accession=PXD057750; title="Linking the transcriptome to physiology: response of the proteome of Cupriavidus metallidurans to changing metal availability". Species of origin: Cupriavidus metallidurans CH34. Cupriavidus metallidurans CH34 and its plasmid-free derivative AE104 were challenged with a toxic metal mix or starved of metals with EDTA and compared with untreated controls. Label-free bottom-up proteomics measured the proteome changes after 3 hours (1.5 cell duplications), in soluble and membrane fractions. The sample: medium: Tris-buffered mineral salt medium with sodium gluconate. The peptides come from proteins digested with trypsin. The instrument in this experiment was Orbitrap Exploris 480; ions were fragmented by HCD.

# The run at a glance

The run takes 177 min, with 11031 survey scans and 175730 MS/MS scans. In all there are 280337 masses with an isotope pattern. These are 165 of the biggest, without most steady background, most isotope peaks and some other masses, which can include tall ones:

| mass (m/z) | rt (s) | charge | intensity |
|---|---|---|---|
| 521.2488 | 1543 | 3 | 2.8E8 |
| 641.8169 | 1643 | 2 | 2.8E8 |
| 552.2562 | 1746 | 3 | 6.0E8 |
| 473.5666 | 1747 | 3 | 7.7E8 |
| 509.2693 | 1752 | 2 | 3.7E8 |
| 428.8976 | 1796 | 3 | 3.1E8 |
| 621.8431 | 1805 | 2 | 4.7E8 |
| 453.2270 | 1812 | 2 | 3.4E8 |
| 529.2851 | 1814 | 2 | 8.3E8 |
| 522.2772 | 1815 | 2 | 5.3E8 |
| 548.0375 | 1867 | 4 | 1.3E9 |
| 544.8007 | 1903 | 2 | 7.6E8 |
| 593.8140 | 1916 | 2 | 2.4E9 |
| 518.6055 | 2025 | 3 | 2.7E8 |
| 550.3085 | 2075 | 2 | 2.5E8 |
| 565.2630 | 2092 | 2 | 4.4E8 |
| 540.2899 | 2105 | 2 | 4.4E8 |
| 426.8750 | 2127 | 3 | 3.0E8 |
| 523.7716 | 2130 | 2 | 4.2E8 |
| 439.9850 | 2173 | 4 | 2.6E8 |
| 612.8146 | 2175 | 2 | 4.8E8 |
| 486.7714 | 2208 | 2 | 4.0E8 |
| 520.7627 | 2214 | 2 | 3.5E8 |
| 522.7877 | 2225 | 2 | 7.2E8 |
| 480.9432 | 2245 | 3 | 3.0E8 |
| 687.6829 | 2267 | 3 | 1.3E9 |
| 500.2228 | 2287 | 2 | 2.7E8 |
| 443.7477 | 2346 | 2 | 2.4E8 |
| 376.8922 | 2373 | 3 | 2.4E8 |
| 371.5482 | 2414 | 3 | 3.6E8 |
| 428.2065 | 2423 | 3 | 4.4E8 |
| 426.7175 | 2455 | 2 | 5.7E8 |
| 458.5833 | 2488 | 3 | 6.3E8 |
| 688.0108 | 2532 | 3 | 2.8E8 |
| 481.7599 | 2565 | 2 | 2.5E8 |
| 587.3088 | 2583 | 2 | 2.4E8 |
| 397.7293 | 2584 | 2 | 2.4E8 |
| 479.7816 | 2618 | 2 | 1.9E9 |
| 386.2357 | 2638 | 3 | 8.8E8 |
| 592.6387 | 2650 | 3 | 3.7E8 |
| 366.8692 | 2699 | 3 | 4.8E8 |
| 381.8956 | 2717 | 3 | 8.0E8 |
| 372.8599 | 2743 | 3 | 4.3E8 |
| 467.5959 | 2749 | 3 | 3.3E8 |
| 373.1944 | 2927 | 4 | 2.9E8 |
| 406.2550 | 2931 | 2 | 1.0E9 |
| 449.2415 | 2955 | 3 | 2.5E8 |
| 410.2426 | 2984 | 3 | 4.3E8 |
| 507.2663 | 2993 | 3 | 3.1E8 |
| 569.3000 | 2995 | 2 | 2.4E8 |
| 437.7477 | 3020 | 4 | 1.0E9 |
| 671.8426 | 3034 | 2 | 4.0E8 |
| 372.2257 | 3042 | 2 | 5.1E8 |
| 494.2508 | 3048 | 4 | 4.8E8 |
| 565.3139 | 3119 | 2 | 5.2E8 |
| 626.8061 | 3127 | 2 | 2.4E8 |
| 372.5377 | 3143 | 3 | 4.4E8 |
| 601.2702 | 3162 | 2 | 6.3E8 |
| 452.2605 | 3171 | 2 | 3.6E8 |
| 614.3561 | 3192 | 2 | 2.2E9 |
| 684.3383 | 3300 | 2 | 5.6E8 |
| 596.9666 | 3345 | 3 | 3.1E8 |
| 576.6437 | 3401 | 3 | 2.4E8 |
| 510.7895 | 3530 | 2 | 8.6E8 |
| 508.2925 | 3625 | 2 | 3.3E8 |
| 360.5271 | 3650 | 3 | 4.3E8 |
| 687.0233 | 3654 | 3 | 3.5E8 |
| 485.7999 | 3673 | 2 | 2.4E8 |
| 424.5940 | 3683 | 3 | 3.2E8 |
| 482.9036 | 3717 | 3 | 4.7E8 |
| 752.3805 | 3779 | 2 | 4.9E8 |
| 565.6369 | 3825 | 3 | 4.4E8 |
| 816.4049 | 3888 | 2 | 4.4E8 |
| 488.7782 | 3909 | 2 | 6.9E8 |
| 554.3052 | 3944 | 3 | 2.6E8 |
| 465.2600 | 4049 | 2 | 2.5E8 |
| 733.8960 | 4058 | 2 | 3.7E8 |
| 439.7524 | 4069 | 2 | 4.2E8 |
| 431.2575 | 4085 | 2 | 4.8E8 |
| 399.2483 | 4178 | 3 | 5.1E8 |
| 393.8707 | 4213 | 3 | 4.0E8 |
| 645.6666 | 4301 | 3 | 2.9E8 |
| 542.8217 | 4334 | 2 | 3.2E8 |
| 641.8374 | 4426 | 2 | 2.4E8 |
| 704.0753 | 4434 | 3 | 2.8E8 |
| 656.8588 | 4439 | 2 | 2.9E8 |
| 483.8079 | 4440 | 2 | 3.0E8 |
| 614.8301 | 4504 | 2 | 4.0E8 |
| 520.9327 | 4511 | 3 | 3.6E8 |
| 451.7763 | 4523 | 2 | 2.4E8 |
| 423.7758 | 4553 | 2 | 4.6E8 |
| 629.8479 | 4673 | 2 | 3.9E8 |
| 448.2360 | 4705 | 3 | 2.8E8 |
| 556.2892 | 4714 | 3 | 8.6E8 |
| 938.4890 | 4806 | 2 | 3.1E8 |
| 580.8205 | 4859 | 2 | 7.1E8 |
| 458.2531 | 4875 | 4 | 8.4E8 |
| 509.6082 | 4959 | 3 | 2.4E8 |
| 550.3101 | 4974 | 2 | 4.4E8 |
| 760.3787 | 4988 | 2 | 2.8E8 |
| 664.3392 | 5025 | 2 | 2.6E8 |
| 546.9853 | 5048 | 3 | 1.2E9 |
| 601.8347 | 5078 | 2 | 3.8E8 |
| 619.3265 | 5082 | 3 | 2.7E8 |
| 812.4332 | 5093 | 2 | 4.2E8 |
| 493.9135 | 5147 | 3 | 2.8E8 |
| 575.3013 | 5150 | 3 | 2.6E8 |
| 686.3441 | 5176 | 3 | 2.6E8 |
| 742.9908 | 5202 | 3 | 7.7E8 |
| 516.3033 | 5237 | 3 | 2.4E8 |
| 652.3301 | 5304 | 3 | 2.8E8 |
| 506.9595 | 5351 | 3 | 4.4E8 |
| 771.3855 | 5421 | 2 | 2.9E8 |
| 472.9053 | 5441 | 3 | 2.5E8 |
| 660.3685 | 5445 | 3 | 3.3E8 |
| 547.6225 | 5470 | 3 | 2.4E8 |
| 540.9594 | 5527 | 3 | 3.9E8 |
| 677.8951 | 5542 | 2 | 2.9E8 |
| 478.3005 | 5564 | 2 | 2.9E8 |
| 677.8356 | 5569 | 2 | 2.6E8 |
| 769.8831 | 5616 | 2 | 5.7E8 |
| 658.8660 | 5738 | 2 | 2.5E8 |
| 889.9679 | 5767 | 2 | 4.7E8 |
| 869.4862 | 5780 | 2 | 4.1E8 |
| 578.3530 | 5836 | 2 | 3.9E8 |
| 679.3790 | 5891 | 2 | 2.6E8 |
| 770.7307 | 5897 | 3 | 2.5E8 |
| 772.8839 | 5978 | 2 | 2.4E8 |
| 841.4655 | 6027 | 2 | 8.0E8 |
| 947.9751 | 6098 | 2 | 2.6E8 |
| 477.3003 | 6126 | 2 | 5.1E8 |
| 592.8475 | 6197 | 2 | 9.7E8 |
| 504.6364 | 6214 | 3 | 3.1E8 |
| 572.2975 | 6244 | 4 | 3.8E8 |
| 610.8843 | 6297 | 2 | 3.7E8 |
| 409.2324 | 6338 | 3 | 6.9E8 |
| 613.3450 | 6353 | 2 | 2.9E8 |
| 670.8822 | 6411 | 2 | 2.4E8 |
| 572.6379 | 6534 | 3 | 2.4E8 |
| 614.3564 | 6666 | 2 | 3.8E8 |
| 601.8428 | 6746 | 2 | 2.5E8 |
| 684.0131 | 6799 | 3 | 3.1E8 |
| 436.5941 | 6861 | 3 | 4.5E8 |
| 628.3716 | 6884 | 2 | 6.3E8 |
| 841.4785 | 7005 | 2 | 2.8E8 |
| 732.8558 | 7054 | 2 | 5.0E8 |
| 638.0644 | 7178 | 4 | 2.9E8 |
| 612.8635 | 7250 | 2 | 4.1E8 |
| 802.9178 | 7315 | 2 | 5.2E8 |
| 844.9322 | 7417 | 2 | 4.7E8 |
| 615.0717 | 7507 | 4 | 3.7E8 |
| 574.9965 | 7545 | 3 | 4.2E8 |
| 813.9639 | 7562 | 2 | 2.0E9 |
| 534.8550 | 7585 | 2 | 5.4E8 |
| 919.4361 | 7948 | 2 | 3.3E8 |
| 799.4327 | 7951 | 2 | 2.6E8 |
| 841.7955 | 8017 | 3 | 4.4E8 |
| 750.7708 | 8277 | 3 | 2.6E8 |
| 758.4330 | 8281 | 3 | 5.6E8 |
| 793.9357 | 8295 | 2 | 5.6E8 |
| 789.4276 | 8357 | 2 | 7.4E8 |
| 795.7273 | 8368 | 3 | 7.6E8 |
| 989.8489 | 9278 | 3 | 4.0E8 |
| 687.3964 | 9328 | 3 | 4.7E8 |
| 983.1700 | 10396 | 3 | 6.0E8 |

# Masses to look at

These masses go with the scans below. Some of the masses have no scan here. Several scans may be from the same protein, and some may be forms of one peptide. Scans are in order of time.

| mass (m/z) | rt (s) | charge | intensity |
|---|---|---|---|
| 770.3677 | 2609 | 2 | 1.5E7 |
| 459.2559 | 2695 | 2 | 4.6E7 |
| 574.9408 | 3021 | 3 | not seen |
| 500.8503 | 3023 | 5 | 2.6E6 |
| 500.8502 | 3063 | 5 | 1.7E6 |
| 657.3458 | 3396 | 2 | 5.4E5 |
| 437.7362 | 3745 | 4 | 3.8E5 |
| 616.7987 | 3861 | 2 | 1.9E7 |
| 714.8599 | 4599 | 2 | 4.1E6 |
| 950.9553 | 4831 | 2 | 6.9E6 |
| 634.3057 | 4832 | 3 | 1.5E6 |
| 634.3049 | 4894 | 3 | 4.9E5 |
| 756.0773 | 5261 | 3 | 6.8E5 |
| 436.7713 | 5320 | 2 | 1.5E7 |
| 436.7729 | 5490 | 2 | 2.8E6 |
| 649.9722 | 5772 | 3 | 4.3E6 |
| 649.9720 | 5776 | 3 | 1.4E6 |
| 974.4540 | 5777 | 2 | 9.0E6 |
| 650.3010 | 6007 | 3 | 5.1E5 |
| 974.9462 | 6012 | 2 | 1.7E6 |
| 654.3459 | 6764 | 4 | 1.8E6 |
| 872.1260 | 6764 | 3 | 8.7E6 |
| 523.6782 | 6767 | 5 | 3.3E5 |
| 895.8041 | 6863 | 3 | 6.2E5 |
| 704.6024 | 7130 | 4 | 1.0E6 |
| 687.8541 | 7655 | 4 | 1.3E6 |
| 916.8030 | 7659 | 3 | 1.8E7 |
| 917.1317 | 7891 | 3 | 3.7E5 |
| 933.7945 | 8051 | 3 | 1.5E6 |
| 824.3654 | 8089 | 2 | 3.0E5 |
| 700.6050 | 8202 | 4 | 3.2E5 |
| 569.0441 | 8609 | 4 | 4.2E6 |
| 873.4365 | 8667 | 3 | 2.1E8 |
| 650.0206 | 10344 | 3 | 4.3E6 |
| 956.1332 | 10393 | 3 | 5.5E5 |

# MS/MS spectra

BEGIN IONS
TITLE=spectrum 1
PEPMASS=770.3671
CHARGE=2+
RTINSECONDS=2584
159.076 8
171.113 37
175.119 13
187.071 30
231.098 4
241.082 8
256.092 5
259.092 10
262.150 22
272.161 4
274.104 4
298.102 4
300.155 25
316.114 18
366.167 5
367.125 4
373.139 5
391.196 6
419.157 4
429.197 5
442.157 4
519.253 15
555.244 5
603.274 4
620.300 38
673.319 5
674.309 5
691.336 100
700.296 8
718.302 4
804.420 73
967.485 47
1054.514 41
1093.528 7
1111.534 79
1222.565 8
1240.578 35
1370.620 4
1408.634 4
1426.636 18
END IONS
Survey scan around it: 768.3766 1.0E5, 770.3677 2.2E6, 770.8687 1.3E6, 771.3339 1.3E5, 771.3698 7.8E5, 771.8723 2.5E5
Rank 1: LGEEGSYIATQESR
ID confidence: 99%
Peak annotations:
internal GE-CO	159.076
b(2)	171.113
y(1)	175.119
internal GE	187.071
internal EE-CO	231.098
internal EE-H2O	241.082
internal EGS-H2O	256.092
internal EE	259.092
y(2)	262.150
a(3)	272.161
internal EGS	274.104
internal GEE-H2O	298.102
b(3)	300.155
internal GEE	316.114
y(3)	391.196
b(4)	429.197
y(4)	519.253
b(6)-H2O	555.244
y(5)-NH3	603.274
y(5)	620.300
y(6)-H2O	673.319
y(6)-NH3	674.309
y(6)	691.336
b(7)-H2O	718.302
y(7)	804.420
y(8)	967.485
y(9)	1054.514
y(10)-H2O	1093.528
y(10)	1111.534
y(11)-H2O	1222.565
y(11)	1240.578
y(13)-H2O	1408.634
y(13)	1426.636

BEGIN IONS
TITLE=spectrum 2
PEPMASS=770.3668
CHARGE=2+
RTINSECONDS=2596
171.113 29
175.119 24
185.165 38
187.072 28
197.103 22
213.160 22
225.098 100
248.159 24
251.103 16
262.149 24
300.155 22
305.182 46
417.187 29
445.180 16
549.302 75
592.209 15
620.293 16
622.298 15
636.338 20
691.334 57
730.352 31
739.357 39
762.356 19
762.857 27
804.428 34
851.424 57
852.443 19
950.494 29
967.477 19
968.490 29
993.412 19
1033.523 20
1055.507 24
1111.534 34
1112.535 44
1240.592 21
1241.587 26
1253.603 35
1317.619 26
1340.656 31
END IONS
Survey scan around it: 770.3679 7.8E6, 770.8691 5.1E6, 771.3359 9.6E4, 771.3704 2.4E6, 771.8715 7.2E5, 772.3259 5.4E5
The same precursor as scan 1 and at about the same time. Recurring here: that scan's y(1), y(2), y(5), y(6), y(7), y(8), y(10) and y(11).
Rank 1: LGEEGSYIATQESR
ID confidence: 99%
Peak annotations:
b(2)	171.113
y(1)	175.119
y(2)	262.149
b(3)	300.155
y(5)	620.293
y(6)	691.334
y(7)	804.428
y(8)	967.477
y(10)	1111.534
y(10) M+1	1112.535
y(11)	1240.592
y(11) M+1	1241.587

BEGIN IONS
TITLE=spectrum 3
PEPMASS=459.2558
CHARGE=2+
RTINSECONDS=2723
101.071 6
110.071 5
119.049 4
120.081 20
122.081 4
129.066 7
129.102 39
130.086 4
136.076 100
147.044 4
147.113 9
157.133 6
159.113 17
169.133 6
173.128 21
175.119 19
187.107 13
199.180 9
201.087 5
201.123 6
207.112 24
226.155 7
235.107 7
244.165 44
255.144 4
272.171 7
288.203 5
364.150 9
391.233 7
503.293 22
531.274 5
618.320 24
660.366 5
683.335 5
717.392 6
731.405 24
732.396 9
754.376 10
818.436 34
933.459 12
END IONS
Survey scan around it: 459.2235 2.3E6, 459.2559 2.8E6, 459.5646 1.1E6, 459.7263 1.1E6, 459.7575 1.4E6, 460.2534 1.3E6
Rank 1: VSLDTNLR
ID confidence: 99%
Peak annotations:
a(2)	159.113
y(1)	175.119
b(2)	187.107
y(2)	288.203
y(4)	503.293
y(5)	618.320
y(6)	731.405
y(7)	818.436
Further peaks fit a co-eluting peptide: YAEYFPK (2+), giving y(1) 147.113, b(2) 235.107, y(2) 244.165, b(3) 364.150, y(3) 391.233, y(5) 683.335, y(6) 754.376

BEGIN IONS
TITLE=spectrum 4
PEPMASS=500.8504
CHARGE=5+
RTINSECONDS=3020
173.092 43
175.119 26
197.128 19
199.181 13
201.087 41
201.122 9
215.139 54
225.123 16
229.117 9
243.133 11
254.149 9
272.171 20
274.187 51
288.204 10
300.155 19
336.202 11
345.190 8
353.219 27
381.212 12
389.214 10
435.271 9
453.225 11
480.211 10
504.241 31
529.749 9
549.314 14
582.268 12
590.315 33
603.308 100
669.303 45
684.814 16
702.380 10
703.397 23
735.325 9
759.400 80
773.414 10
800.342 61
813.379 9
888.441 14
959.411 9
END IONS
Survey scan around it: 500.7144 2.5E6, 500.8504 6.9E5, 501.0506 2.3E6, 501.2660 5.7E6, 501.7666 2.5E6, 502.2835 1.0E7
Rank 1: HVVVNASAPTGVYFVSHDNHGHR
ID confidence: 90%
Peak annotations:
y(1)	175.119
b(3)	336.202
b(7)-H2O^2+	345.190
b(4)	435.271
y(8)^2+	480.211
y(9)^2+	529.749
b(5)	549.314
y(11)^2+	684.814
y(6)	735.325
y(14)^2+	813.379
y(8)	959.411

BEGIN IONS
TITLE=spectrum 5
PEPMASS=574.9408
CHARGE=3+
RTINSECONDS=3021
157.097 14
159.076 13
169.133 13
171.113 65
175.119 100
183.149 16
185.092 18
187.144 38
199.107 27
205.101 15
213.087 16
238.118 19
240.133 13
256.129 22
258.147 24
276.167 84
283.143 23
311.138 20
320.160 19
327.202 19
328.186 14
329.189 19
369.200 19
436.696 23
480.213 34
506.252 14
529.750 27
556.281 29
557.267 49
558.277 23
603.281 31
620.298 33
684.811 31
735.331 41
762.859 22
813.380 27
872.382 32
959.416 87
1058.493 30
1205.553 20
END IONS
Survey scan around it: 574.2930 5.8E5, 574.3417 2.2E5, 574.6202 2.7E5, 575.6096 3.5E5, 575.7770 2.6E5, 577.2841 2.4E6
Compared with scan 4, the neutral mass is about 777.42 Da lighter. Shared peaks include scan 4's y(1), y(6), y(8), y(8)^2+, y(9)^2+, y(11)^2+ and y(14)^2+.
Rank 1: PTGVYFVSHDNHGHR
ID confidence: 99%
Peak annotations:
internal GV	157.097
internal TG	159.076
a(2)	171.113
y(1)	175.119
b(2)	199.107
b(3)-H2O	238.118
internal TGV-H2O	240.133
b(3)	256.129
internal TGV	258.147
internal YF-CO	283.143
internal YF	311.138
internal GVY	320.160
y(3)	369.200
y(7)^2+	436.696
y(8)^2+	480.213
y(4)	506.252
y(9)^2+	529.750
y(10)^2+	603.281
y(5)	620.298
y(11)^2+	684.811
y(6)	735.331
y(13)^2+	762.859
y(14)^2+	813.380
y(7)	872.382
y(8)	959.416
y(9)	1058.493
y(10)	1205.553

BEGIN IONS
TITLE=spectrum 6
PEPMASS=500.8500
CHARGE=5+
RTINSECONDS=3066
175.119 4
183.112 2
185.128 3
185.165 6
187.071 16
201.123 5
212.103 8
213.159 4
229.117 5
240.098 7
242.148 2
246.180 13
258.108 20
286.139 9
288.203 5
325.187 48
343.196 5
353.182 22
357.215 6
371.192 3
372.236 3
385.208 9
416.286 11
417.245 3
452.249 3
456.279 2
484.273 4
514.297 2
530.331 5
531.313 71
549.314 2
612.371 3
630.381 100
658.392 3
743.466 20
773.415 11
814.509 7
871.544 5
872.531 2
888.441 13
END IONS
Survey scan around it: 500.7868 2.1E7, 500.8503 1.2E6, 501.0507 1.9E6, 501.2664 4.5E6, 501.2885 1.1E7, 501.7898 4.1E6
Rank 1: HVVVNASAPTGVYFVSHDNHGHR
ID confidence: 50%
Alternatives: anything else [50%]
Peak annotations:
y(1)	175.119
b(5)-H2O	531.313
b(5)	549.314
Further peaks fit a co-eluting peptide: EGAIVNGIVK (2+), giving b(2) 187.071, y(2) 246.180, b(3) 258.108, b(4) 371.192, y(4) 416.286, y(5) 530.331

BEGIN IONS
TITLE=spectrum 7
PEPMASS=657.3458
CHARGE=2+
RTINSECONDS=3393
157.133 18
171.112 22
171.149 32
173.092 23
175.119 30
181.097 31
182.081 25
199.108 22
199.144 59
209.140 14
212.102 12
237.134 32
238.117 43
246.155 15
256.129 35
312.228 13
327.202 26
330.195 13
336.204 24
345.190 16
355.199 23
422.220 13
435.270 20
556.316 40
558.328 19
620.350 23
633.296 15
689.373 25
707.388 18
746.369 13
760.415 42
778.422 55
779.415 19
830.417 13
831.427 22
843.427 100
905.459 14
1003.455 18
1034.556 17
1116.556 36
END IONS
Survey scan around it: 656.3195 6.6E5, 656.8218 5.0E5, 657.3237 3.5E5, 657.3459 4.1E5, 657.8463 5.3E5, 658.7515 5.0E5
Rank 1: HVVVNASAPTGVY
ID confidence: 99%
Peak annotations:
y(1)	182.081
a(2)	209.140
b(2)	237.134
internal SAP-H2O	238.117
internal SAP	256.129
b(3)	336.204
b(7)-H2O^2+	345.190
internal PTGV	355.199
b(4)	435.270
b(6)	620.350
b(7)-H2O	689.373
b(7)	707.388
b(8)-H2O	760.415
b(8)	778.422

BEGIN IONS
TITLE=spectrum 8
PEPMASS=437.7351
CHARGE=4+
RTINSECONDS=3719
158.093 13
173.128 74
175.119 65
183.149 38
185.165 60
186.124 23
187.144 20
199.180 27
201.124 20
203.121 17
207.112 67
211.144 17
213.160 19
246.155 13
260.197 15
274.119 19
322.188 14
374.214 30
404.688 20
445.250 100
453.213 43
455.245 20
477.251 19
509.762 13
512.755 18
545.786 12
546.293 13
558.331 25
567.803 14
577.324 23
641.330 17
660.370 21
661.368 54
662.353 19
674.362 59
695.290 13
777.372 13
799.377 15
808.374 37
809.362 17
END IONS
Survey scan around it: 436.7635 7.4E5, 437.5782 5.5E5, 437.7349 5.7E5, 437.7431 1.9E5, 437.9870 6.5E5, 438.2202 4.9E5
Rank 1: YHHEQLPLATIAQAR
ID confidence: 99%
Peak annotations:
y(1)-NH3	158.093
y(1)	175.119
y(2)	246.155
y(3)	374.214
b(6)^2+	404.688
y(4)	445.250
b(7)^2+	453.213
b(8)^2+	509.762
y(5)	558.331
b(5)	695.290
b(6)	808.374

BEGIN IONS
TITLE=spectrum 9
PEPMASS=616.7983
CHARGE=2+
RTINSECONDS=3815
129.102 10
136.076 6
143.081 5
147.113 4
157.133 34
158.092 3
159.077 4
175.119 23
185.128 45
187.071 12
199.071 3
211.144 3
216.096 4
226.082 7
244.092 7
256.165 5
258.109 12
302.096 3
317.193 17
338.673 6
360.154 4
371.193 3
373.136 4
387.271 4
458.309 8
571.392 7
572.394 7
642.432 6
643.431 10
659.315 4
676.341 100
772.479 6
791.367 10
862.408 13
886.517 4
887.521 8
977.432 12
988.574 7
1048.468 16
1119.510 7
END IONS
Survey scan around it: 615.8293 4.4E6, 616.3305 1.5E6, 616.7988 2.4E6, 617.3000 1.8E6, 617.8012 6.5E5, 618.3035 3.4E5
Rank 1: LAADADPFDAAR
ID confidence: 99%
Peak annotations:
internal AA	143.081
a(2)	157.133
y(1)-NH3	158.092
internal AD-CO	159.077
y(1)	175.119
b(2)	185.128
internal AD	187.071
b(3)	256.165
internal AAD	258.109
internal DAD	302.096
y(3)	317.193
y(6)^2+	338.673
internal DPF	360.154
b(4)	371.193
internal ADAD	373.136
y(6)-NH3	659.315
y(6)	676.341
y(7)	791.367
y(8)	862.408
y(9)	977.432
y(10)	1048.468
y(11)	1119.510
Further peaks fit a co-eluting peptide: ENTNEALALVR (2+), giving b(2) 244.092, y(3) 387.271, y(4) 458.309, y(5) 571.392, y(6) 642.432

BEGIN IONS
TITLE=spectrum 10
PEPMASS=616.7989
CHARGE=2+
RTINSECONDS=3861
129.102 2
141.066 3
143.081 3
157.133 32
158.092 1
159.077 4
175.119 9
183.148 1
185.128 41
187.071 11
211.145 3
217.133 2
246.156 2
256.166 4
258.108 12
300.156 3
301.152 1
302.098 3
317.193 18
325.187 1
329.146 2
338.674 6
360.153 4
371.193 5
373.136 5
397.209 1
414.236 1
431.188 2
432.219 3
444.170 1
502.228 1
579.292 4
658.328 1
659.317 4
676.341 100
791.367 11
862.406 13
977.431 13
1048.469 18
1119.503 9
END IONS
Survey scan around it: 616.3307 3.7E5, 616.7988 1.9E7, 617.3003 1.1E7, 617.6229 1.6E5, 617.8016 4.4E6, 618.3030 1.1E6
The same precursor as scan 9. Recurring here: that scan's y(3), y(6), y(6)^2+, y(7), y(8), y(9), y(10) and y(11).
Rank 1: LAADADPFDAAR
ID confidence: 99%
Peak annotations:
internal AA	143.081
a(2)	157.133
y(1)-NH3	158.092
internal AD-CO	159.077
y(1)	175.119
b(2)	185.128
internal AD	187.071
y(2)	246.156
b(3)	256.166
internal AAD	258.108
internal DAD	302.098
y(3)	317.193
internal AADA	329.146
y(6)^2+	338.674
internal DPF	360.153
b(4)	371.193
internal ADAD	373.136
y(4)	432.219
internal PFDAA	502.228
y(5)	579.292
y(6)-H2O	658.328
y(6)-NH3	659.317
y(6)	676.341
y(7)	791.367
y(8)	862.406
y(9)	977.431
y(10)	1048.469
y(11)	1119.503

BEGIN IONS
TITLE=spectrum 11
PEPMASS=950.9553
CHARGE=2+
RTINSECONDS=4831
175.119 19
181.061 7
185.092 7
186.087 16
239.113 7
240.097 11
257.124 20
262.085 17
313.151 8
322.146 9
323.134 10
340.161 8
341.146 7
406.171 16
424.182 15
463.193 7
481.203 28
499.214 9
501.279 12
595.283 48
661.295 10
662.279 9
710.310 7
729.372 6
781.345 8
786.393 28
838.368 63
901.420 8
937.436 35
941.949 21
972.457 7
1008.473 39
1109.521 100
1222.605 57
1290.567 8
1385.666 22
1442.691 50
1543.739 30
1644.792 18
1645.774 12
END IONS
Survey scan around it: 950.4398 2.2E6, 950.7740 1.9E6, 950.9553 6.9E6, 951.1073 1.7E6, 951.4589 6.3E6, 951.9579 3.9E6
Rank 1: QGATTGYITAVGADSFGER
ID confidence: 99%
Peak annotations:
y(1)	175.119
b(2)	186.087
b(3)-H2O	239.113
b(3)-NH3	240.097
b(3)	257.124
b(4)-H2O	340.161
b(4)-NH3	341.146
b(6)-NH3	499.214
y(5)	595.283
b(7)-H2O	661.295
b(7)-NH3	662.279
y(6)	710.310
y(7)	781.345
y(8)	838.368
y(9)	937.436
parent-H2O^2+	941.949
y(10)	1008.473
y(11)	1109.521
y(12)	1222.605
y(13)	1385.666
y(14)	1442.691
y(15)	1543.739
y(16)	1644.792

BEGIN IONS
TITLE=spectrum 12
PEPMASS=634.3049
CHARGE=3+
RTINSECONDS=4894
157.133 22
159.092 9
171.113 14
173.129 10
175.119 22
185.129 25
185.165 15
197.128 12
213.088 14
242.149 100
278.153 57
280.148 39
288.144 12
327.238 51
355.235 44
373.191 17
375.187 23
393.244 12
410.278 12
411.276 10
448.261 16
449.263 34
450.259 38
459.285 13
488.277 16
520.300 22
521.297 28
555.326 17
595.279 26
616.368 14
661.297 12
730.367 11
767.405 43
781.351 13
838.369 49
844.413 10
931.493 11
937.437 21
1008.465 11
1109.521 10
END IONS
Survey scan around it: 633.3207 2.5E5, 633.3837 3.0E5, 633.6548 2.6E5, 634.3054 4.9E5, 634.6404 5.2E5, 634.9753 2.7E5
The same neutral mass as scan 11, in a different charge state. Shared peaks include that scan's y(1), y(5), y(7), y(8), y(9), y(10) and y(11).
Rank 1: QGATTGYITAVGADSFGER
ID confidence: 90%
Peak annotations:
y(1)	175.119
y(5)	595.279
b(7)-H2O	661.297
y(7)	781.351
y(8)	838.369
y(9)	937.437
y(10)	1008.465
y(11)	1109.521

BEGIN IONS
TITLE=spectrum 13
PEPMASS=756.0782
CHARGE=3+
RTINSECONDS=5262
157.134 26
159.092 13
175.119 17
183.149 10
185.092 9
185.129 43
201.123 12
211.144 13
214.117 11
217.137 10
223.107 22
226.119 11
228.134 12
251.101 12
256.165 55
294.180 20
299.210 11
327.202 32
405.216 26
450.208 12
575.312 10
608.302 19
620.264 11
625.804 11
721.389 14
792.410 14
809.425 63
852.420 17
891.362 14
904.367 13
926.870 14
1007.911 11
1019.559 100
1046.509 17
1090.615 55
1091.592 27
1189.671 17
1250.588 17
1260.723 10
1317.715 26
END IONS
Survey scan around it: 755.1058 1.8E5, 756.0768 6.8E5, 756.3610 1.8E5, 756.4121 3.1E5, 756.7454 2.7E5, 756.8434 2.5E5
Rank 1: IAAALSTTGYGAVAPIPHAETVR
ID confidence: 99%
Peak annotations:
a(2)	157.134
y(1)	175.119
internal PI-CO	183.149
b(2)	185.129
internal LS	201.123
internal PI	211.144
internal AAA	214.117
internal GAV	228.134
b(3)	256.165
a(4)	299.210
b(4)	327.202
y(7)^2+	405.216
y(5)	575.312
y(7)-NH3	792.410
y(7)	809.425
y(9)	1019.559
y(10)	1090.615
y(11)	1189.671
y(13)	1317.715

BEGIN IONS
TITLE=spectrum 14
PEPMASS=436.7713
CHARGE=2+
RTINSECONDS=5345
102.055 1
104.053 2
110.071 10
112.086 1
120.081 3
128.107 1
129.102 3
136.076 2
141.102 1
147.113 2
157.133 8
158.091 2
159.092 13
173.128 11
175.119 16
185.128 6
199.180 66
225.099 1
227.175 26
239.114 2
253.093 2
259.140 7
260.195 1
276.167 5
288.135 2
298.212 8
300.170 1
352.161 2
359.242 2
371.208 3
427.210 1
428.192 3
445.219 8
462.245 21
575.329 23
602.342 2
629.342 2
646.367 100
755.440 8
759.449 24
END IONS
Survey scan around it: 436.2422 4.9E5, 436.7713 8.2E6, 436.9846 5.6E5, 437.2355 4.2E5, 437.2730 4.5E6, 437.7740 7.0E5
Rank 1: LLALWTR
ID confidence: 99%
Peak annotations:
immonium R-NH3	112.086
internal LA-CO	157.133
y(1)-NH3	158.091
immonium W	159.092
y(1)	175.119
internal LA	185.128
a(2)	199.180
b(2)	227.175
y(2)-NH3	259.140
y(2)	276.167
internal WT	288.135
b(3)	298.212
internal LW	300.170
internal ALW	371.208
y(3)-NH3	445.219
y(3)	462.245
y(4)	575.329
y(5)-NH3	629.342
y(5)	646.367
y(6)	759.449

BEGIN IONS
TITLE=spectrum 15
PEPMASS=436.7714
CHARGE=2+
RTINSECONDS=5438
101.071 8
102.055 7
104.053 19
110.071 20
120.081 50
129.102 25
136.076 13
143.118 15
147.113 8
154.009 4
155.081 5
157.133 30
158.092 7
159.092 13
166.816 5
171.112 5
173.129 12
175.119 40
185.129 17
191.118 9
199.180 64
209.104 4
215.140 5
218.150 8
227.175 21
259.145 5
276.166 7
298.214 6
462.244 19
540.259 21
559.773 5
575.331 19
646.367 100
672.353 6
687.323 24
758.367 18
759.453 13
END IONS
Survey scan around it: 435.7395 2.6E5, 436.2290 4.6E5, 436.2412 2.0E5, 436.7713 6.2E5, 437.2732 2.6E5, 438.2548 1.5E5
The same precursor as scan 14, but 2 min later. The peaks in common include that scan's b(2), b(3), y(1), y(2), y(3), y(4), y(5) and y(6).
Rank 1: LLALWTR
ID confidence: 99%
Peak annotations:
internal LA-CO	157.133
y(1)-NH3	158.092
immonium W	159.092
y(1)	175.119
internal LA	185.129
a(2)	199.180
b(2)	227.175
y(2)	276.166
b(3)	298.214
y(3)	462.244
y(4)	575.331
y(5)	646.367
y(6)	759.453

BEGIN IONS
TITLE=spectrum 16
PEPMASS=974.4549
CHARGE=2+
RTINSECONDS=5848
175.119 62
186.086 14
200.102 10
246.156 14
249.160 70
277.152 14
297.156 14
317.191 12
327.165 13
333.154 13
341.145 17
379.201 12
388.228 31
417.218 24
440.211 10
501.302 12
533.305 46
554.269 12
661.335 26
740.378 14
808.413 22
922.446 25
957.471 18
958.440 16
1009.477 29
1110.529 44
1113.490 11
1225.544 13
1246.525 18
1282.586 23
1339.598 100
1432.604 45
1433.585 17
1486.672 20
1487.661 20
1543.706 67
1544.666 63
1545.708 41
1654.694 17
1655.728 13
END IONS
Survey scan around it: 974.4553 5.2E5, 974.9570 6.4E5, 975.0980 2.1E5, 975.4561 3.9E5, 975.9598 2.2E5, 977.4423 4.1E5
Rank 1: YLQGFGGDTSNFC[Carbamidomethyl]IAAAR
ID confidence: 99%
Peak annotations:
y(1)	175.119
internal QG	186.086
y(2)	246.156
a(2)	249.160
b(2)	277.152
y(3)	317.191
internal QGF	333.154
y(4)	388.228
y(5)	501.302
y(6)	661.335
y(7)	808.413
y(8)	922.446
y(9)	1009.477
y(10)	1110.529
y(11)	1225.544
y(12)	1282.586
y(13)	1339.598
y(14)	1486.672
y(15)	1543.706
y(16)-NH3	1654.694

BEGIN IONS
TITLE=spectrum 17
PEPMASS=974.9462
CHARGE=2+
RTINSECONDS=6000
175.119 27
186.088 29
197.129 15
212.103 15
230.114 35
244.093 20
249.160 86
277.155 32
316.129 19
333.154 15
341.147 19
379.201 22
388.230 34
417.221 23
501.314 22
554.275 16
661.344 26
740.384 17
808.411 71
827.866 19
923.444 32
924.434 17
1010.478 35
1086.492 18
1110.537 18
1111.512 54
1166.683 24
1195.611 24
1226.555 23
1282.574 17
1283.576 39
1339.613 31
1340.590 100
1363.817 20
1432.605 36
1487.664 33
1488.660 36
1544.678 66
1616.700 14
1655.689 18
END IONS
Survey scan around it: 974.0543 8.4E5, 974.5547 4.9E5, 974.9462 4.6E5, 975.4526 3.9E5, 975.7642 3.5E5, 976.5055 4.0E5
Relative to scan 16, this peptide measures about 0.98 Da heavier. The peaks in common include that scan's b(2), y(1), y(4), y(5), y(6) and y(7). Moved by the same mass: scan 16's y(8) to 923.444, y(9) to 1010.478, y(10) to 1111.512, y(12) to 1283.576, y(13) to 1340.590.
Rank 1: YLQGFGGDTSN[Deamidated]FC[Carbamidomethyl]IAAAR
ID confidence: 99%
Peak annotations:
y(1)	175.119
internal QG	186.088
a(2)	249.160
b(2)	277.155
internal QGF	333.154
y(4)	388.230
y(5)	501.314
y(6)	661.344
y(7)	808.411
y(16)-H2O^2+	827.866
y(8)	923.444
y(9)	1010.478
y(10)	1111.512
y(11)	1226.555
y(12)	1283.576
y(13)	1340.590
y(14)	1487.664
y(14) M+1	1488.660
y(15)	1544.678
y(16)-NH3	1655.689

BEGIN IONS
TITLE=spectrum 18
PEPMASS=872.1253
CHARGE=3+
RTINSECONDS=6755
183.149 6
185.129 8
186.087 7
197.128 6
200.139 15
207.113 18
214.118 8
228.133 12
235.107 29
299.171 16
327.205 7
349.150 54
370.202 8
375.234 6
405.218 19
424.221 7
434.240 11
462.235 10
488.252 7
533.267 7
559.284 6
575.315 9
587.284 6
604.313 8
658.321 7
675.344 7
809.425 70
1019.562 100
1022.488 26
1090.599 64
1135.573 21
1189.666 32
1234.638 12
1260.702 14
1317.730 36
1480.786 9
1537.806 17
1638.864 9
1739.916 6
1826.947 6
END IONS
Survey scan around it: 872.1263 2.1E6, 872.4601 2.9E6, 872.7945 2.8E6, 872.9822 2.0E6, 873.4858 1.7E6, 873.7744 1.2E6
Compared with scan 13, this peptide measures about 348.14 Da heavier. The peaks in common include that scan's y(5), y(7), y(7)^2+, y(9), y(10), y(11) and y(13). Moved by the same mass: scan 13's b(2) to 533.267 (b(5) here), b(3) to 604.313 (b(6) here), b(4) to 675.344 (b(7) here).
Rank 1: YANIAAALSTTGYGAVAPIPHAETVR
ID confidence: 99%
Peak annotations:
internal IA	185.129
internal AN	186.087
internal NI-CO	200.139
a(2)	207.113
internal AAA	214.118
internal NI	228.133
b(2)	235.107
internal ANI	299.171
internal IAAA	327.205
b(3)	349.150
y(3)	375.234
y(7)^2+	405.218
a(4)	434.240
b(4)	462.235
b(5)	533.267
y(5)	575.315
b(6)-NH3	587.284
b(6)	604.313
b(7)-NH3	658.321
b(7)	675.344
y(7)	809.425
y(9)	1019.562
y(10)	1090.599
y(11)	1189.666
y(12)	1260.702
y(13)	1317.730
y(14)	1480.786
y(15)	1537.806
y(16)	1638.864
y(17)	1739.916
y(18)	1826.947

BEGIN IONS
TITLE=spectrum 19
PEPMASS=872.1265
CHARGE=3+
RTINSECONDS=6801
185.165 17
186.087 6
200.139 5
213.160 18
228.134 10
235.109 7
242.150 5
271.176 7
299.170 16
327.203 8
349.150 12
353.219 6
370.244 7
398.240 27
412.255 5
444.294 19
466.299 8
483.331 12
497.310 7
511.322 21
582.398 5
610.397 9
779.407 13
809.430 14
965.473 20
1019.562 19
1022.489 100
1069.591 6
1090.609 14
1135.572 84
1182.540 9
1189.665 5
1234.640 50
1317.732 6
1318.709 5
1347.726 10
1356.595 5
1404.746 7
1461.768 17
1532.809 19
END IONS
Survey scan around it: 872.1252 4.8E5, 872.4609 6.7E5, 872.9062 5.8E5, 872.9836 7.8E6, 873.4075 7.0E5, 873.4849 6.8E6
The same precursor as scan 18. The peaks in common include scan 18's b(2), b(3), y(7), y(9), y(10), y(11) and y(13).
Rank 1: YANIAAALSTTGYGAVAPIPHAETVR
ID confidence: 90%
Peak annotations:
b(2)	235.109
b(3)	349.150
y(7)	809.430
y(9)	1019.562
y(10)	1090.609
y(11)	1189.665
y(13)	1317.732
Further peaks fit a co-eluting peptide: VLAGGLVIGGEYGDGVLR (2+), giving b(2) 213.160, b(5) 398.240, y(4) 444.294, b(6) 511.322, b(7) 610.397, y(7) 779.407, y(9) 965.473, y(10) 1022.489, y(11) 1135.572, y(12) 1234.640, y(13) 1347.726, y(14) 1404.746, y(15) 1461.768, y(16) 1532.809

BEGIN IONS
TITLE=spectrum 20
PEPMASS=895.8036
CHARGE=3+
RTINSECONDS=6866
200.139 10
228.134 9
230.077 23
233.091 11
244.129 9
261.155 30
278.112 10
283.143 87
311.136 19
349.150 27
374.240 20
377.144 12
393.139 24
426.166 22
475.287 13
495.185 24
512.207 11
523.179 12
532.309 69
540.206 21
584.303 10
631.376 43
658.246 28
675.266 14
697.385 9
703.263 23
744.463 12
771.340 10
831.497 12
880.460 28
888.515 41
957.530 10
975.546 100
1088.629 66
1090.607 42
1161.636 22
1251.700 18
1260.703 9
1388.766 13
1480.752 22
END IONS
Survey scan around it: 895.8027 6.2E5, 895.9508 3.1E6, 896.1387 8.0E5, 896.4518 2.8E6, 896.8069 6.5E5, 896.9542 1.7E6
Against scan 19, this peptide measures about 71.03 Da heavier. Shared peaks include scan 19's b(3). Moved by the same mass: that scan's y(7) to 880.460 (y(8) here), y(9) to 1090.607 (y(10) here), y(10) to 1161.636 (y(11) here), y(11) to 1260.703 (y(12) here), y(13) to 1388.766 (y(14) here).
Rank 1: YANIAAALSTTGYGAVAPIPHAETVRA
ID confidence: 60%
Alternatives: anything else [40%]
Peak annotations:
internal GAV	228.134
internal GYG	278.112
b(3)	349.150
y(8)	880.460
y(10)	1090.607
y(11)	1161.636
y(12)	1260.703
y(14)	1388.766

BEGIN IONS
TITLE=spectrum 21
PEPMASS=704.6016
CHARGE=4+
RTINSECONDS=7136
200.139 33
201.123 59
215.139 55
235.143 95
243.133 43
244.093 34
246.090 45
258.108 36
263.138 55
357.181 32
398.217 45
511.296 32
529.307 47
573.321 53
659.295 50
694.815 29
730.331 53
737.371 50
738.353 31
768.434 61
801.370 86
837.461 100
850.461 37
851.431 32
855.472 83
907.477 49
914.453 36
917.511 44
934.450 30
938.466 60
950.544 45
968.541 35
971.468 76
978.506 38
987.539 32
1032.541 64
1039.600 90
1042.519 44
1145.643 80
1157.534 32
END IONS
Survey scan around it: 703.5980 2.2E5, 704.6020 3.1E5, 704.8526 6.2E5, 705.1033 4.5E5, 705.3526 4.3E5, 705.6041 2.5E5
Rank 1: FLHLSGISLAISTSAC[Carbamidomethyl]DAGLAAM[Oxidation]EHAR
ID confidence: 99%
Peak annotations:
internal LS	201.123
internal DAG	244.093
b(3)	398.217
b(4)	511.296
y(5)	659.295
y(13)^2+	694.815
y(6)	730.331
y(7)-CH4SO	737.371
b(7)	768.434
y(7)	801.370
b(8)-H2O	837.461
b(8)	855.472
y(9)-CH4SO	907.477
y(8)	914.453
b(9)-H2O	950.544
b(9)	968.541
y(9)	971.468
y(10)-CH4SO	978.506
b(10)	1039.600
y(10)	1042.519
y(11)	1157.534

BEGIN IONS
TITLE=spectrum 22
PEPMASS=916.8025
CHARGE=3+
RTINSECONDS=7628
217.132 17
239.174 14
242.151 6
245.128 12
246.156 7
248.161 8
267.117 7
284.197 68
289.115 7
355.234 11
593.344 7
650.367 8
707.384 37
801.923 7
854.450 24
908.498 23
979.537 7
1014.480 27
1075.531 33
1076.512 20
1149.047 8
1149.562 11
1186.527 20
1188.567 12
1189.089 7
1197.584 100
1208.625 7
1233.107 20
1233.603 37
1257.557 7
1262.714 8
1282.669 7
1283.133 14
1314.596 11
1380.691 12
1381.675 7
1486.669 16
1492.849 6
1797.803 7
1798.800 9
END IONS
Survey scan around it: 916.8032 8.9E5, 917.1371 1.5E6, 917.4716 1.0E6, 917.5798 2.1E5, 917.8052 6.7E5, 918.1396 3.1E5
Rank 1: ALVAPFPVRPVDATGAGDC[Carbamidomethyl]FGGSFIAR
ID confidence: 99%
Peak annotations:
internal PF-CO	217.132
internal PF	245.128
y(2)	246.156
b(3)	284.197
b(4)	355.234
y(5)	593.344
y(6)	650.367
y(7)	707.384
b(17)-NH3^2+	801.923
y(8)	854.450
y(9)	1014.480
y(21)^2+	1075.531
y(22)^2+	1149.047
y(11)	1186.527
y(23)-H2O^2+	1188.567
y(23)-NH3^2+	1189.089
y(23)^2+	1197.584
y(24)^2+	1233.107
y(24)^2+ M+1	1233.603
y(12)	1257.557
b(12)	1262.714
y(13)	1314.596
y(15)	1486.669
y(18)	1797.803
y(18) M+1	1798.800

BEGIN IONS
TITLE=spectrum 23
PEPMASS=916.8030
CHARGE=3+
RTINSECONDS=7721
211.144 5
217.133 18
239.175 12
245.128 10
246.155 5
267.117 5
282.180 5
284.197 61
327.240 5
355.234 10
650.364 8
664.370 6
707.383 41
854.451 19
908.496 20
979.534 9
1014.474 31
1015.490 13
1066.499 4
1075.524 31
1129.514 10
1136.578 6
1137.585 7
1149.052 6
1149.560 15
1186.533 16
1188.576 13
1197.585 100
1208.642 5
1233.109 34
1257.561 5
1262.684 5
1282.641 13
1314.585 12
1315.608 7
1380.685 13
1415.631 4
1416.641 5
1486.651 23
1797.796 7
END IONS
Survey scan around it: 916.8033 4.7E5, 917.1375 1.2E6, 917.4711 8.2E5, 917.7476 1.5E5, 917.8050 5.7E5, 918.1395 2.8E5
Same precursor as scan 22, but 2 min later. Shared peaks include scan 22's y(12), y(13), y(15), y(18), y(21)^2+, y(22)^2+, y(23)^2+ and y(24)^2+.
Rank 1: ALVAPFPVRPVDATGAGDC[Carbamidomethyl]FGGSFIAR
ID confidence: 99%
Peak annotations:
internal PF-CO	217.133
internal PF	245.128
y(2)	246.155
b(3)	284.197
a(4)	327.240
b(4)	355.234
y(6)	650.364
y(7)	707.383
y(8)	854.451
y(9)	1014.474
y(21)^2+	1075.524
y(10)	1129.514
y(22)^2+	1149.052
y(22)^2+ M+1	1149.560
y(11)	1186.533
y(23)-H2O^2+	1188.576
y(23)^2+	1197.585
y(24)^2+	1233.109
y(12)	1257.561
y(25)^2+	1282.641
y(13)	1314.585
y(14)	1415.631
y(14) M+1	1416.641
y(15)	1486.651
y(18)	1797.796

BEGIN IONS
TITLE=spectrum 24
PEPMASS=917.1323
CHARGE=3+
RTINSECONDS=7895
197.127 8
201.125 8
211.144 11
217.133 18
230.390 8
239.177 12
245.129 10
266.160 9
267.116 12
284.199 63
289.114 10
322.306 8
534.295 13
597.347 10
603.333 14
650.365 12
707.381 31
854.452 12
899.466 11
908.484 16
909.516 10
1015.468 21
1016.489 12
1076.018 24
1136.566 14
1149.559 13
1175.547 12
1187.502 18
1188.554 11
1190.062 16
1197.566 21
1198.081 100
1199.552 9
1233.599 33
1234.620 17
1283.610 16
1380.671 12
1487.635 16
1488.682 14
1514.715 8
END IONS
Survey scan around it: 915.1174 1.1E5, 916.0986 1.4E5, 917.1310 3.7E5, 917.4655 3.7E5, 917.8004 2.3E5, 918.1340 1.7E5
Rank 1: no confident match

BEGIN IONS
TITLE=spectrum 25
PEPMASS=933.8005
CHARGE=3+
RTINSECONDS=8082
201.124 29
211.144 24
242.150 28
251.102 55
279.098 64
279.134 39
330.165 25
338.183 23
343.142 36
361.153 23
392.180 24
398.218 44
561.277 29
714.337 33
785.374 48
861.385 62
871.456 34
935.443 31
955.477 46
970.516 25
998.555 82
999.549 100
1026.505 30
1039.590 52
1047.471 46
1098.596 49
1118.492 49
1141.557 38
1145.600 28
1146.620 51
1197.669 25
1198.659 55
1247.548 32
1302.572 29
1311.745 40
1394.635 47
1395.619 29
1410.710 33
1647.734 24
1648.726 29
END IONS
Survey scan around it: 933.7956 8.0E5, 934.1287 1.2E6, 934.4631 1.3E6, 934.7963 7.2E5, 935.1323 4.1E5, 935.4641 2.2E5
Compared with scan 21, this peptide measures about 16.00 Da lighter. The peaks in common include that scan's b(3) and b(10). Shifted by that mass: that scan's y(6) to 714.337, y(7) to 785.374, y(9) to 955.477, y(10) to 1026.505, y(11) to 1141.557.
Rank 1: FLHLSGISLAISTSAC[Carbamidomethyl]DAGLAAMEHAR
ID confidence: 90%
Peak annotations:
b(3)	398.218
y(6)	714.337
y(7)	785.374
y(9)	955.477
y(10)	1026.505
b(10)	1039.590
y(11)	1141.557
y(16)	1647.734
y(16) M+1	1648.726
Further peaks fit a co-eluting peptide: IC[Carbamidomethyl]SIFEAWGGADWEAR (2+), giving b(3) 361.153, y(4) 561.277, y(8) 861.385, y(9) 1047.471, y(11) 1247.548

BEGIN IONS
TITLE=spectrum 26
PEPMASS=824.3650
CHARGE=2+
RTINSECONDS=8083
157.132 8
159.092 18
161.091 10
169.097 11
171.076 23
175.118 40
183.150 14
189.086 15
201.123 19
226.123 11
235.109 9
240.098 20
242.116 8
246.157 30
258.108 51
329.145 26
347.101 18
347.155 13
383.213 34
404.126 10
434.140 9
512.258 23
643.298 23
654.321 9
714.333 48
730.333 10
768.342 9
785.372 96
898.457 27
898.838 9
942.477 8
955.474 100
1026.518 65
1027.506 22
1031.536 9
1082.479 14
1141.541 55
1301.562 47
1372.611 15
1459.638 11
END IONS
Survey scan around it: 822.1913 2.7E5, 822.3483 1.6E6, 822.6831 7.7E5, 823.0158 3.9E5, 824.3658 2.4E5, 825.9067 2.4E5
Against scan 25, the neutral mass is about 1151.66 Da lighter. Shared peaks include that scan's y(6), y(7), y(9), y(10) and y(11).
Rank 1: STSAC[Carbamidomethyl]DAGLAAMEHAR
ID confidence: 99%
Peak annotations:
a(2)	161.091
b(2)-H2O	171.076
y(1)	175.118
b(2)	189.086
y(2)	246.157
b(3)-H2O	258.108
b(4)-H2O	329.145
internal AC[Carbamidomethyl]D	347.101
b(4)	347.155
y(3)	383.213
internal C[Carbamidomethyl]DAG	404.126
y(4)	512.258
y(5)	643.298
y(6)	714.333
y(14)^2+	730.333
y(7)-NH3	768.342
y(7)	785.372
y(8)	898.457
y(9)	955.474
y(10)	1026.518
y(11)	1141.541
y(12)	1301.562
y(13)	1372.611
y(14)	1459.638

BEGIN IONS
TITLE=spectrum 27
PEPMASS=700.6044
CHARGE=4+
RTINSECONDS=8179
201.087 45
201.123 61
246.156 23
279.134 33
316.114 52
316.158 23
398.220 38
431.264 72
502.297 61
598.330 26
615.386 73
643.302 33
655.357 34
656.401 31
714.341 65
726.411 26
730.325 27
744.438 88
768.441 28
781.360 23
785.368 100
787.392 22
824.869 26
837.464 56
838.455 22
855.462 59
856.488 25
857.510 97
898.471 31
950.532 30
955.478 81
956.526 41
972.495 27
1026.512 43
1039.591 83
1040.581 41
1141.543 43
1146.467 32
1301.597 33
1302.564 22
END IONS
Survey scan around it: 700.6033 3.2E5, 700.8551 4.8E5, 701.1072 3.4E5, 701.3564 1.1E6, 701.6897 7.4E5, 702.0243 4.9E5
Same neutral mass as scan 25, in a different charge state, but 2 min later. Recurring here: scan 25's b(3), b(10), y(6), y(7), y(9), y(10) and y(11).
Rank 1: FLHLSGISLAISTSAC[Carbamidomethyl]DAGLAAMEHAR
ID confidence: 99%
Peak annotations:
internal LS	201.123
y(2)	246.156
b(3)	398.220
b(5)	598.330
y(5)	643.302
b(6)	655.357
y(6)	714.341
y(14)^2+	730.325
b(7)	768.441
y(7)	785.368
b(8)-H2O	837.464
b(8)	855.462
y(8)	898.471
b(9)-H2O	950.532
y(9)	955.478
y(10)	1026.512
b(10)	1039.591
y(11)	1141.543
y(12)	1301.597

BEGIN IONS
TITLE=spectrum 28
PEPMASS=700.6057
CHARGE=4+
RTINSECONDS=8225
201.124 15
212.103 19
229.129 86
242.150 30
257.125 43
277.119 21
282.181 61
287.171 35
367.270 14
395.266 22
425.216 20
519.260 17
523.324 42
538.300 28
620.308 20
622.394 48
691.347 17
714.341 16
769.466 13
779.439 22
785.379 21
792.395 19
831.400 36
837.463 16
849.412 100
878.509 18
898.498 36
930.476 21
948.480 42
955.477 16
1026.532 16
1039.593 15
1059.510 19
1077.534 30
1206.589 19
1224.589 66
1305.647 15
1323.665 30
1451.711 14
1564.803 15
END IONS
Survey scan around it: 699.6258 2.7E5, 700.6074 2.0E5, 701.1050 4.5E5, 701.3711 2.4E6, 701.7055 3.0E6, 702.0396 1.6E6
The same precursor as scan 27. The peaks in common include that scan's b(10), y(6), y(7), y(9) and y(10).
Rank 1: FLHLSGISLAISTSAC[Carbamidomethyl]DAGLAAMEHAR
ID confidence: 60%
Alternatives: anything else [40%]
Peak annotations:
y(2)-NH3	229.129
y(6)	714.341
y(7)	785.379
b(8)-H2O	837.463
y(9)	955.477
y(10)	1026.532
b(10)	1039.593

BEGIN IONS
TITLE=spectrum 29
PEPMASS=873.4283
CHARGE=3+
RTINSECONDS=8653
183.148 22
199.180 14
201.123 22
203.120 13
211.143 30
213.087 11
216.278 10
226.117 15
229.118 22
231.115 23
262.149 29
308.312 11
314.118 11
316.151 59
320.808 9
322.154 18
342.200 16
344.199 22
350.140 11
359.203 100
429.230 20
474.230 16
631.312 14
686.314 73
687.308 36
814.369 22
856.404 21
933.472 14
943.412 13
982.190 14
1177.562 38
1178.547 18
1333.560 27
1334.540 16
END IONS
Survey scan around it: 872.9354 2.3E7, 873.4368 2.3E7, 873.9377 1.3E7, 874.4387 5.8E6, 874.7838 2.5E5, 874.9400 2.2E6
Rank 1: SIDILAYGEPLIEFNQ[Deamidated]QPDDPSR
ID confidence: 80%
Alternatives: SIDILAYGEPLIEFN[Deamidated]QQPDDPSR [5%]
Peak annotations (top candidate):
internal PL-CO	183.148
b(2)	201.123
internal PL	211.143
internal PD	213.087
internal QP	226.117
internal ID	229.118
y(2)	262.149
b(3)	316.151
internal IDI	342.200
y(3)	359.203
b(4)	429.230
y(4)	474.230
y(6)	686.314
y(7)	814.369
y(8)	943.412
y(11)	1333.560

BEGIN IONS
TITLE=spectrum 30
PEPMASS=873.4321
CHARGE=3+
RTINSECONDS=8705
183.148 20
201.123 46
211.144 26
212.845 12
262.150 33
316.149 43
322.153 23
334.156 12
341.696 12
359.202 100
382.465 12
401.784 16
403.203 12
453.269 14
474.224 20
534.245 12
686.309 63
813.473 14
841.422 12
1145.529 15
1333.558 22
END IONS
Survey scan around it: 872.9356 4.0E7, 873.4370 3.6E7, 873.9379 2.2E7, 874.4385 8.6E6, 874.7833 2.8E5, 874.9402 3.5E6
Rank 1: SIDILAYGEPLIEFNQQPDDPSR picked at isotope +1
ID confidence: 85%
Alternatives: anything else [15%]
Peak annotations:
internal PL-CO	183.148
b(2)	201.123
internal PL	211.144
y(2)	262.150
b(3)	316.149
y(3)	359.202
internal EPLI	453.269
y(4)	474.224
y(6)	686.309

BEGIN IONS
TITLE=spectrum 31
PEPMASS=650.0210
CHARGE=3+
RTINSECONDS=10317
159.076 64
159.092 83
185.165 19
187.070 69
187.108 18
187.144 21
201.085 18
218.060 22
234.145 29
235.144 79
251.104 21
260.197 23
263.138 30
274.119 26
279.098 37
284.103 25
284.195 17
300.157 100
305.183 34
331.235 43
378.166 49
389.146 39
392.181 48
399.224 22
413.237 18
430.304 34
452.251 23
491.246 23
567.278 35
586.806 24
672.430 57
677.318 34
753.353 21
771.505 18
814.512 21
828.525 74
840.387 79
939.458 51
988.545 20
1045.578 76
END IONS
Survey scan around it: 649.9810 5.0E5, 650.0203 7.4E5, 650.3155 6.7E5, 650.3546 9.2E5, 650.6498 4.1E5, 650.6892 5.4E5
Rank 1: DAIVDYLLGC[Carbamidomethyl]GVELVALK
ID confidence: 99%
Peak annotations:
a(2)	159.076
b(2)	187.070
internal GC[Carbamidomethyl]	218.060
internal DY-CO	251.104
y(2)	260.197
internal DY	279.098
b(3)	300.157
y(3)	331.235
internal VDY	378.166
internal DYL	392.181
b(4)	399.224
y(4)	430.304
y(6)	672.430
b(6)	677.318
y(7)	771.505
y(8)	828.525
y(9)	988.545
y(10)	1045.578

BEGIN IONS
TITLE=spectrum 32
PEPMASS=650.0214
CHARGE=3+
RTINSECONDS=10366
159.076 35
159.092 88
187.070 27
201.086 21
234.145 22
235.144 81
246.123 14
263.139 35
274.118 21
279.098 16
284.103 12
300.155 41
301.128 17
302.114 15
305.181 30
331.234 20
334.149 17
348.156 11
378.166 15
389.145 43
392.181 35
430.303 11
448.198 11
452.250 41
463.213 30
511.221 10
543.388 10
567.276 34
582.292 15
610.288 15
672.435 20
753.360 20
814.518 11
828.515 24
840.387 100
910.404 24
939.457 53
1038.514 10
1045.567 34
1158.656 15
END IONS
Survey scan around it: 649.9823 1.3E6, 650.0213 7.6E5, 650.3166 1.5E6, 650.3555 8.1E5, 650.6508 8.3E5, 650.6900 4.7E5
Same precursor as scan 31. The peaks in common include scan 31's b(2), b(3), y(3), y(4), y(6), y(8) and y(10).
Rank 1: DAIVDYLLGC[Carbamidomethyl]GVELVALK
ID confidence: 99%
Peak annotations:
a(2)	159.076
b(2)	187.070
b(3)	300.155
y(3)	331.234
internal VDY	378.166
internal DYL	392.181
y(4)	430.303
y(5)	543.388
y(6)	672.435
y(8)	828.515
y(10)	1045.567
y(11)	1158.656

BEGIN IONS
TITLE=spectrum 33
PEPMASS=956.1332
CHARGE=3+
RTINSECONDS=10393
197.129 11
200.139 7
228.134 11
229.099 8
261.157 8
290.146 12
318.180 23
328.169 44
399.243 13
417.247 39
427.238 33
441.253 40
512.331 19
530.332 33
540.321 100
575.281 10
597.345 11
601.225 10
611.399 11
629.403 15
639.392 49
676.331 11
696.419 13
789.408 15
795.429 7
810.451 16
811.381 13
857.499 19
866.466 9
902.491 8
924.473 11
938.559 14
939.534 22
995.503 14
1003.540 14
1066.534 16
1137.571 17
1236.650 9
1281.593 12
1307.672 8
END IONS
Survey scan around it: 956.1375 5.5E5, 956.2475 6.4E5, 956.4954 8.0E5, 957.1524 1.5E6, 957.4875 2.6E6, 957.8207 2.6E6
Rank 1: EAFSLTDIC[Carbamidomethyl]LPSWDDITILTGLDDR
ID confidence: 90%
Peak annotations:
y(2)	290.146
y(5)	575.281
y(6)	676.331
y(7)	789.408
y(8)	902.491
y(9)	1003.540

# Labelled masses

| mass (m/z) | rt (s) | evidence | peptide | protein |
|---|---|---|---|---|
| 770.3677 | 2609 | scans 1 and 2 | LGEEGSYIATQESR | kdgK |
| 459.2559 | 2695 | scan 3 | VSLDTNLR | kdgK |
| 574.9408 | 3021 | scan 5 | PTGVYFVSHDNHGHR | kdgK |
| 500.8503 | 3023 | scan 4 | HVVVNASAPTGVYFVSHDNHGHR | kdgK |
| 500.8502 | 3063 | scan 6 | HVVVNASAPTGVYFVSHDNHGHR (only a guess) | kdgK, if the peptide is right |
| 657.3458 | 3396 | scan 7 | HVVVNASAPTGVY | kdgK |
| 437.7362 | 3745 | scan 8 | YHHEQLPLATIAQAR | kdgK |
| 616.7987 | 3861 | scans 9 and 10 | LAADADPFDAAR | kdgK |
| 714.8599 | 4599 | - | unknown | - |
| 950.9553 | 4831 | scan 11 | QGATTGYITAVGADSFGER | kdgK |
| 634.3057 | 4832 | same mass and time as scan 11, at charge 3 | QGATTGYITAVGADSFGER | kdgK |
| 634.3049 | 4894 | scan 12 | QGATTGYITAVGADSFGER | kdgK |
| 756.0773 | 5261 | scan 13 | IAAALSTTGYGAVAPIPHAETVR | kdgK |
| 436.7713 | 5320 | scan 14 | LLALWTR | kdgK |
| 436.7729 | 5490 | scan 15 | LLALWTR | kdgK |
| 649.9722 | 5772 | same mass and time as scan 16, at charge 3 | YLQGFGGDTSNFC[Carbamidomethyl]IAAAR | kdgK |
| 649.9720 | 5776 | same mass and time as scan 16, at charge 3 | YLQGFGGDTSNFC[Carbamidomethyl]IAAAR | kdgK |
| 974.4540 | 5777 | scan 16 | YLQGFGGDTSNFC[Carbamidomethyl]IAAAR | kdgK |
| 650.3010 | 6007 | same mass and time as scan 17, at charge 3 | YLQGFGGDTSN[Deamidated]FC[Carbamidomethyl]IAAAR | kdgK |
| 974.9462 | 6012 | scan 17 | YLQGFGGDTSN[Deamidated]FC[Carbamidomethyl]IAAAR | kdgK |
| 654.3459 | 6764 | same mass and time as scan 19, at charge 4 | YANIAAALSTTGYGAVAPIPHAETVR | kdgK |
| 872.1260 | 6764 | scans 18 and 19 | YANIAAALSTTGYGAVAPIPHAETVR | kdgK |
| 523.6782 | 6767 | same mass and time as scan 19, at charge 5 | YANIAAALSTTGYGAVAPIPHAETVR | kdgK |
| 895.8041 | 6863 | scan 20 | YANIAAALSTTGYGAVAPIPHAETVRA (uncertain) | kdgK, if the peptide is right |
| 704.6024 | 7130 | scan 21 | FLHLSGISLAISTSAC[Carbamidomethyl]DAGLAAM[Oxidation]EHAR | kdgK |
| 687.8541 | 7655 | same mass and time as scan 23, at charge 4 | ALVAPFPVRPVDATGAGDC[Carbamidomethyl]FGGSFIAR | kdgK |
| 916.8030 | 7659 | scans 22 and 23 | ALVAPFPVRPVDATGAGDC[Carbamidomethyl]FGGSFIAR | kdgK |
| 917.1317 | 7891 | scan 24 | unknown | - |
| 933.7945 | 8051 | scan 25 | FLHLSGISLAISTSAC[Carbamidomethyl]DAGLAAMEHAR | kdgK |
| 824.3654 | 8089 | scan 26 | STSAC[Carbamidomethyl]DAGLAAMEHAR | kdgK |
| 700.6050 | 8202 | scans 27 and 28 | FLHLSGISLAISTSAC[Carbamidomethyl]DAGLAAMEHAR | kdgK |
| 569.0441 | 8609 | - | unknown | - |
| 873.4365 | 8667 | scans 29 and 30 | SIDILAYGEPLIEFNQQPDDPSR picked at isotope +1 | kdgK |
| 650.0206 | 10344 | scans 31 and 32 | DAIVDYLLGC[Carbamidomethyl]GVELVALK | kdgK |
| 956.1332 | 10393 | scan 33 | EAFSLTDIC[Carbamidomethyl]LPSWDDITILTGLDDR | kdgK |

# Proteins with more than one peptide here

- Scans 1, 2, 3, 4, 5, 7, 8, 9, 10, 11, 12, 13, 14, 15, 16, 17, 18, 19, 21, 22, 23, 25, 26, 27, 29, 30, 31, 32 and 33: 18 peptides of 2-Keto-3-deoxygluconate kinase (kdgK, Q1LDZ5). These scans cover residues 2-68, 75-97, 110-151, 157-164 and 179-300 of its 311 residues. Scans 6, 20 and 28 may belong here too.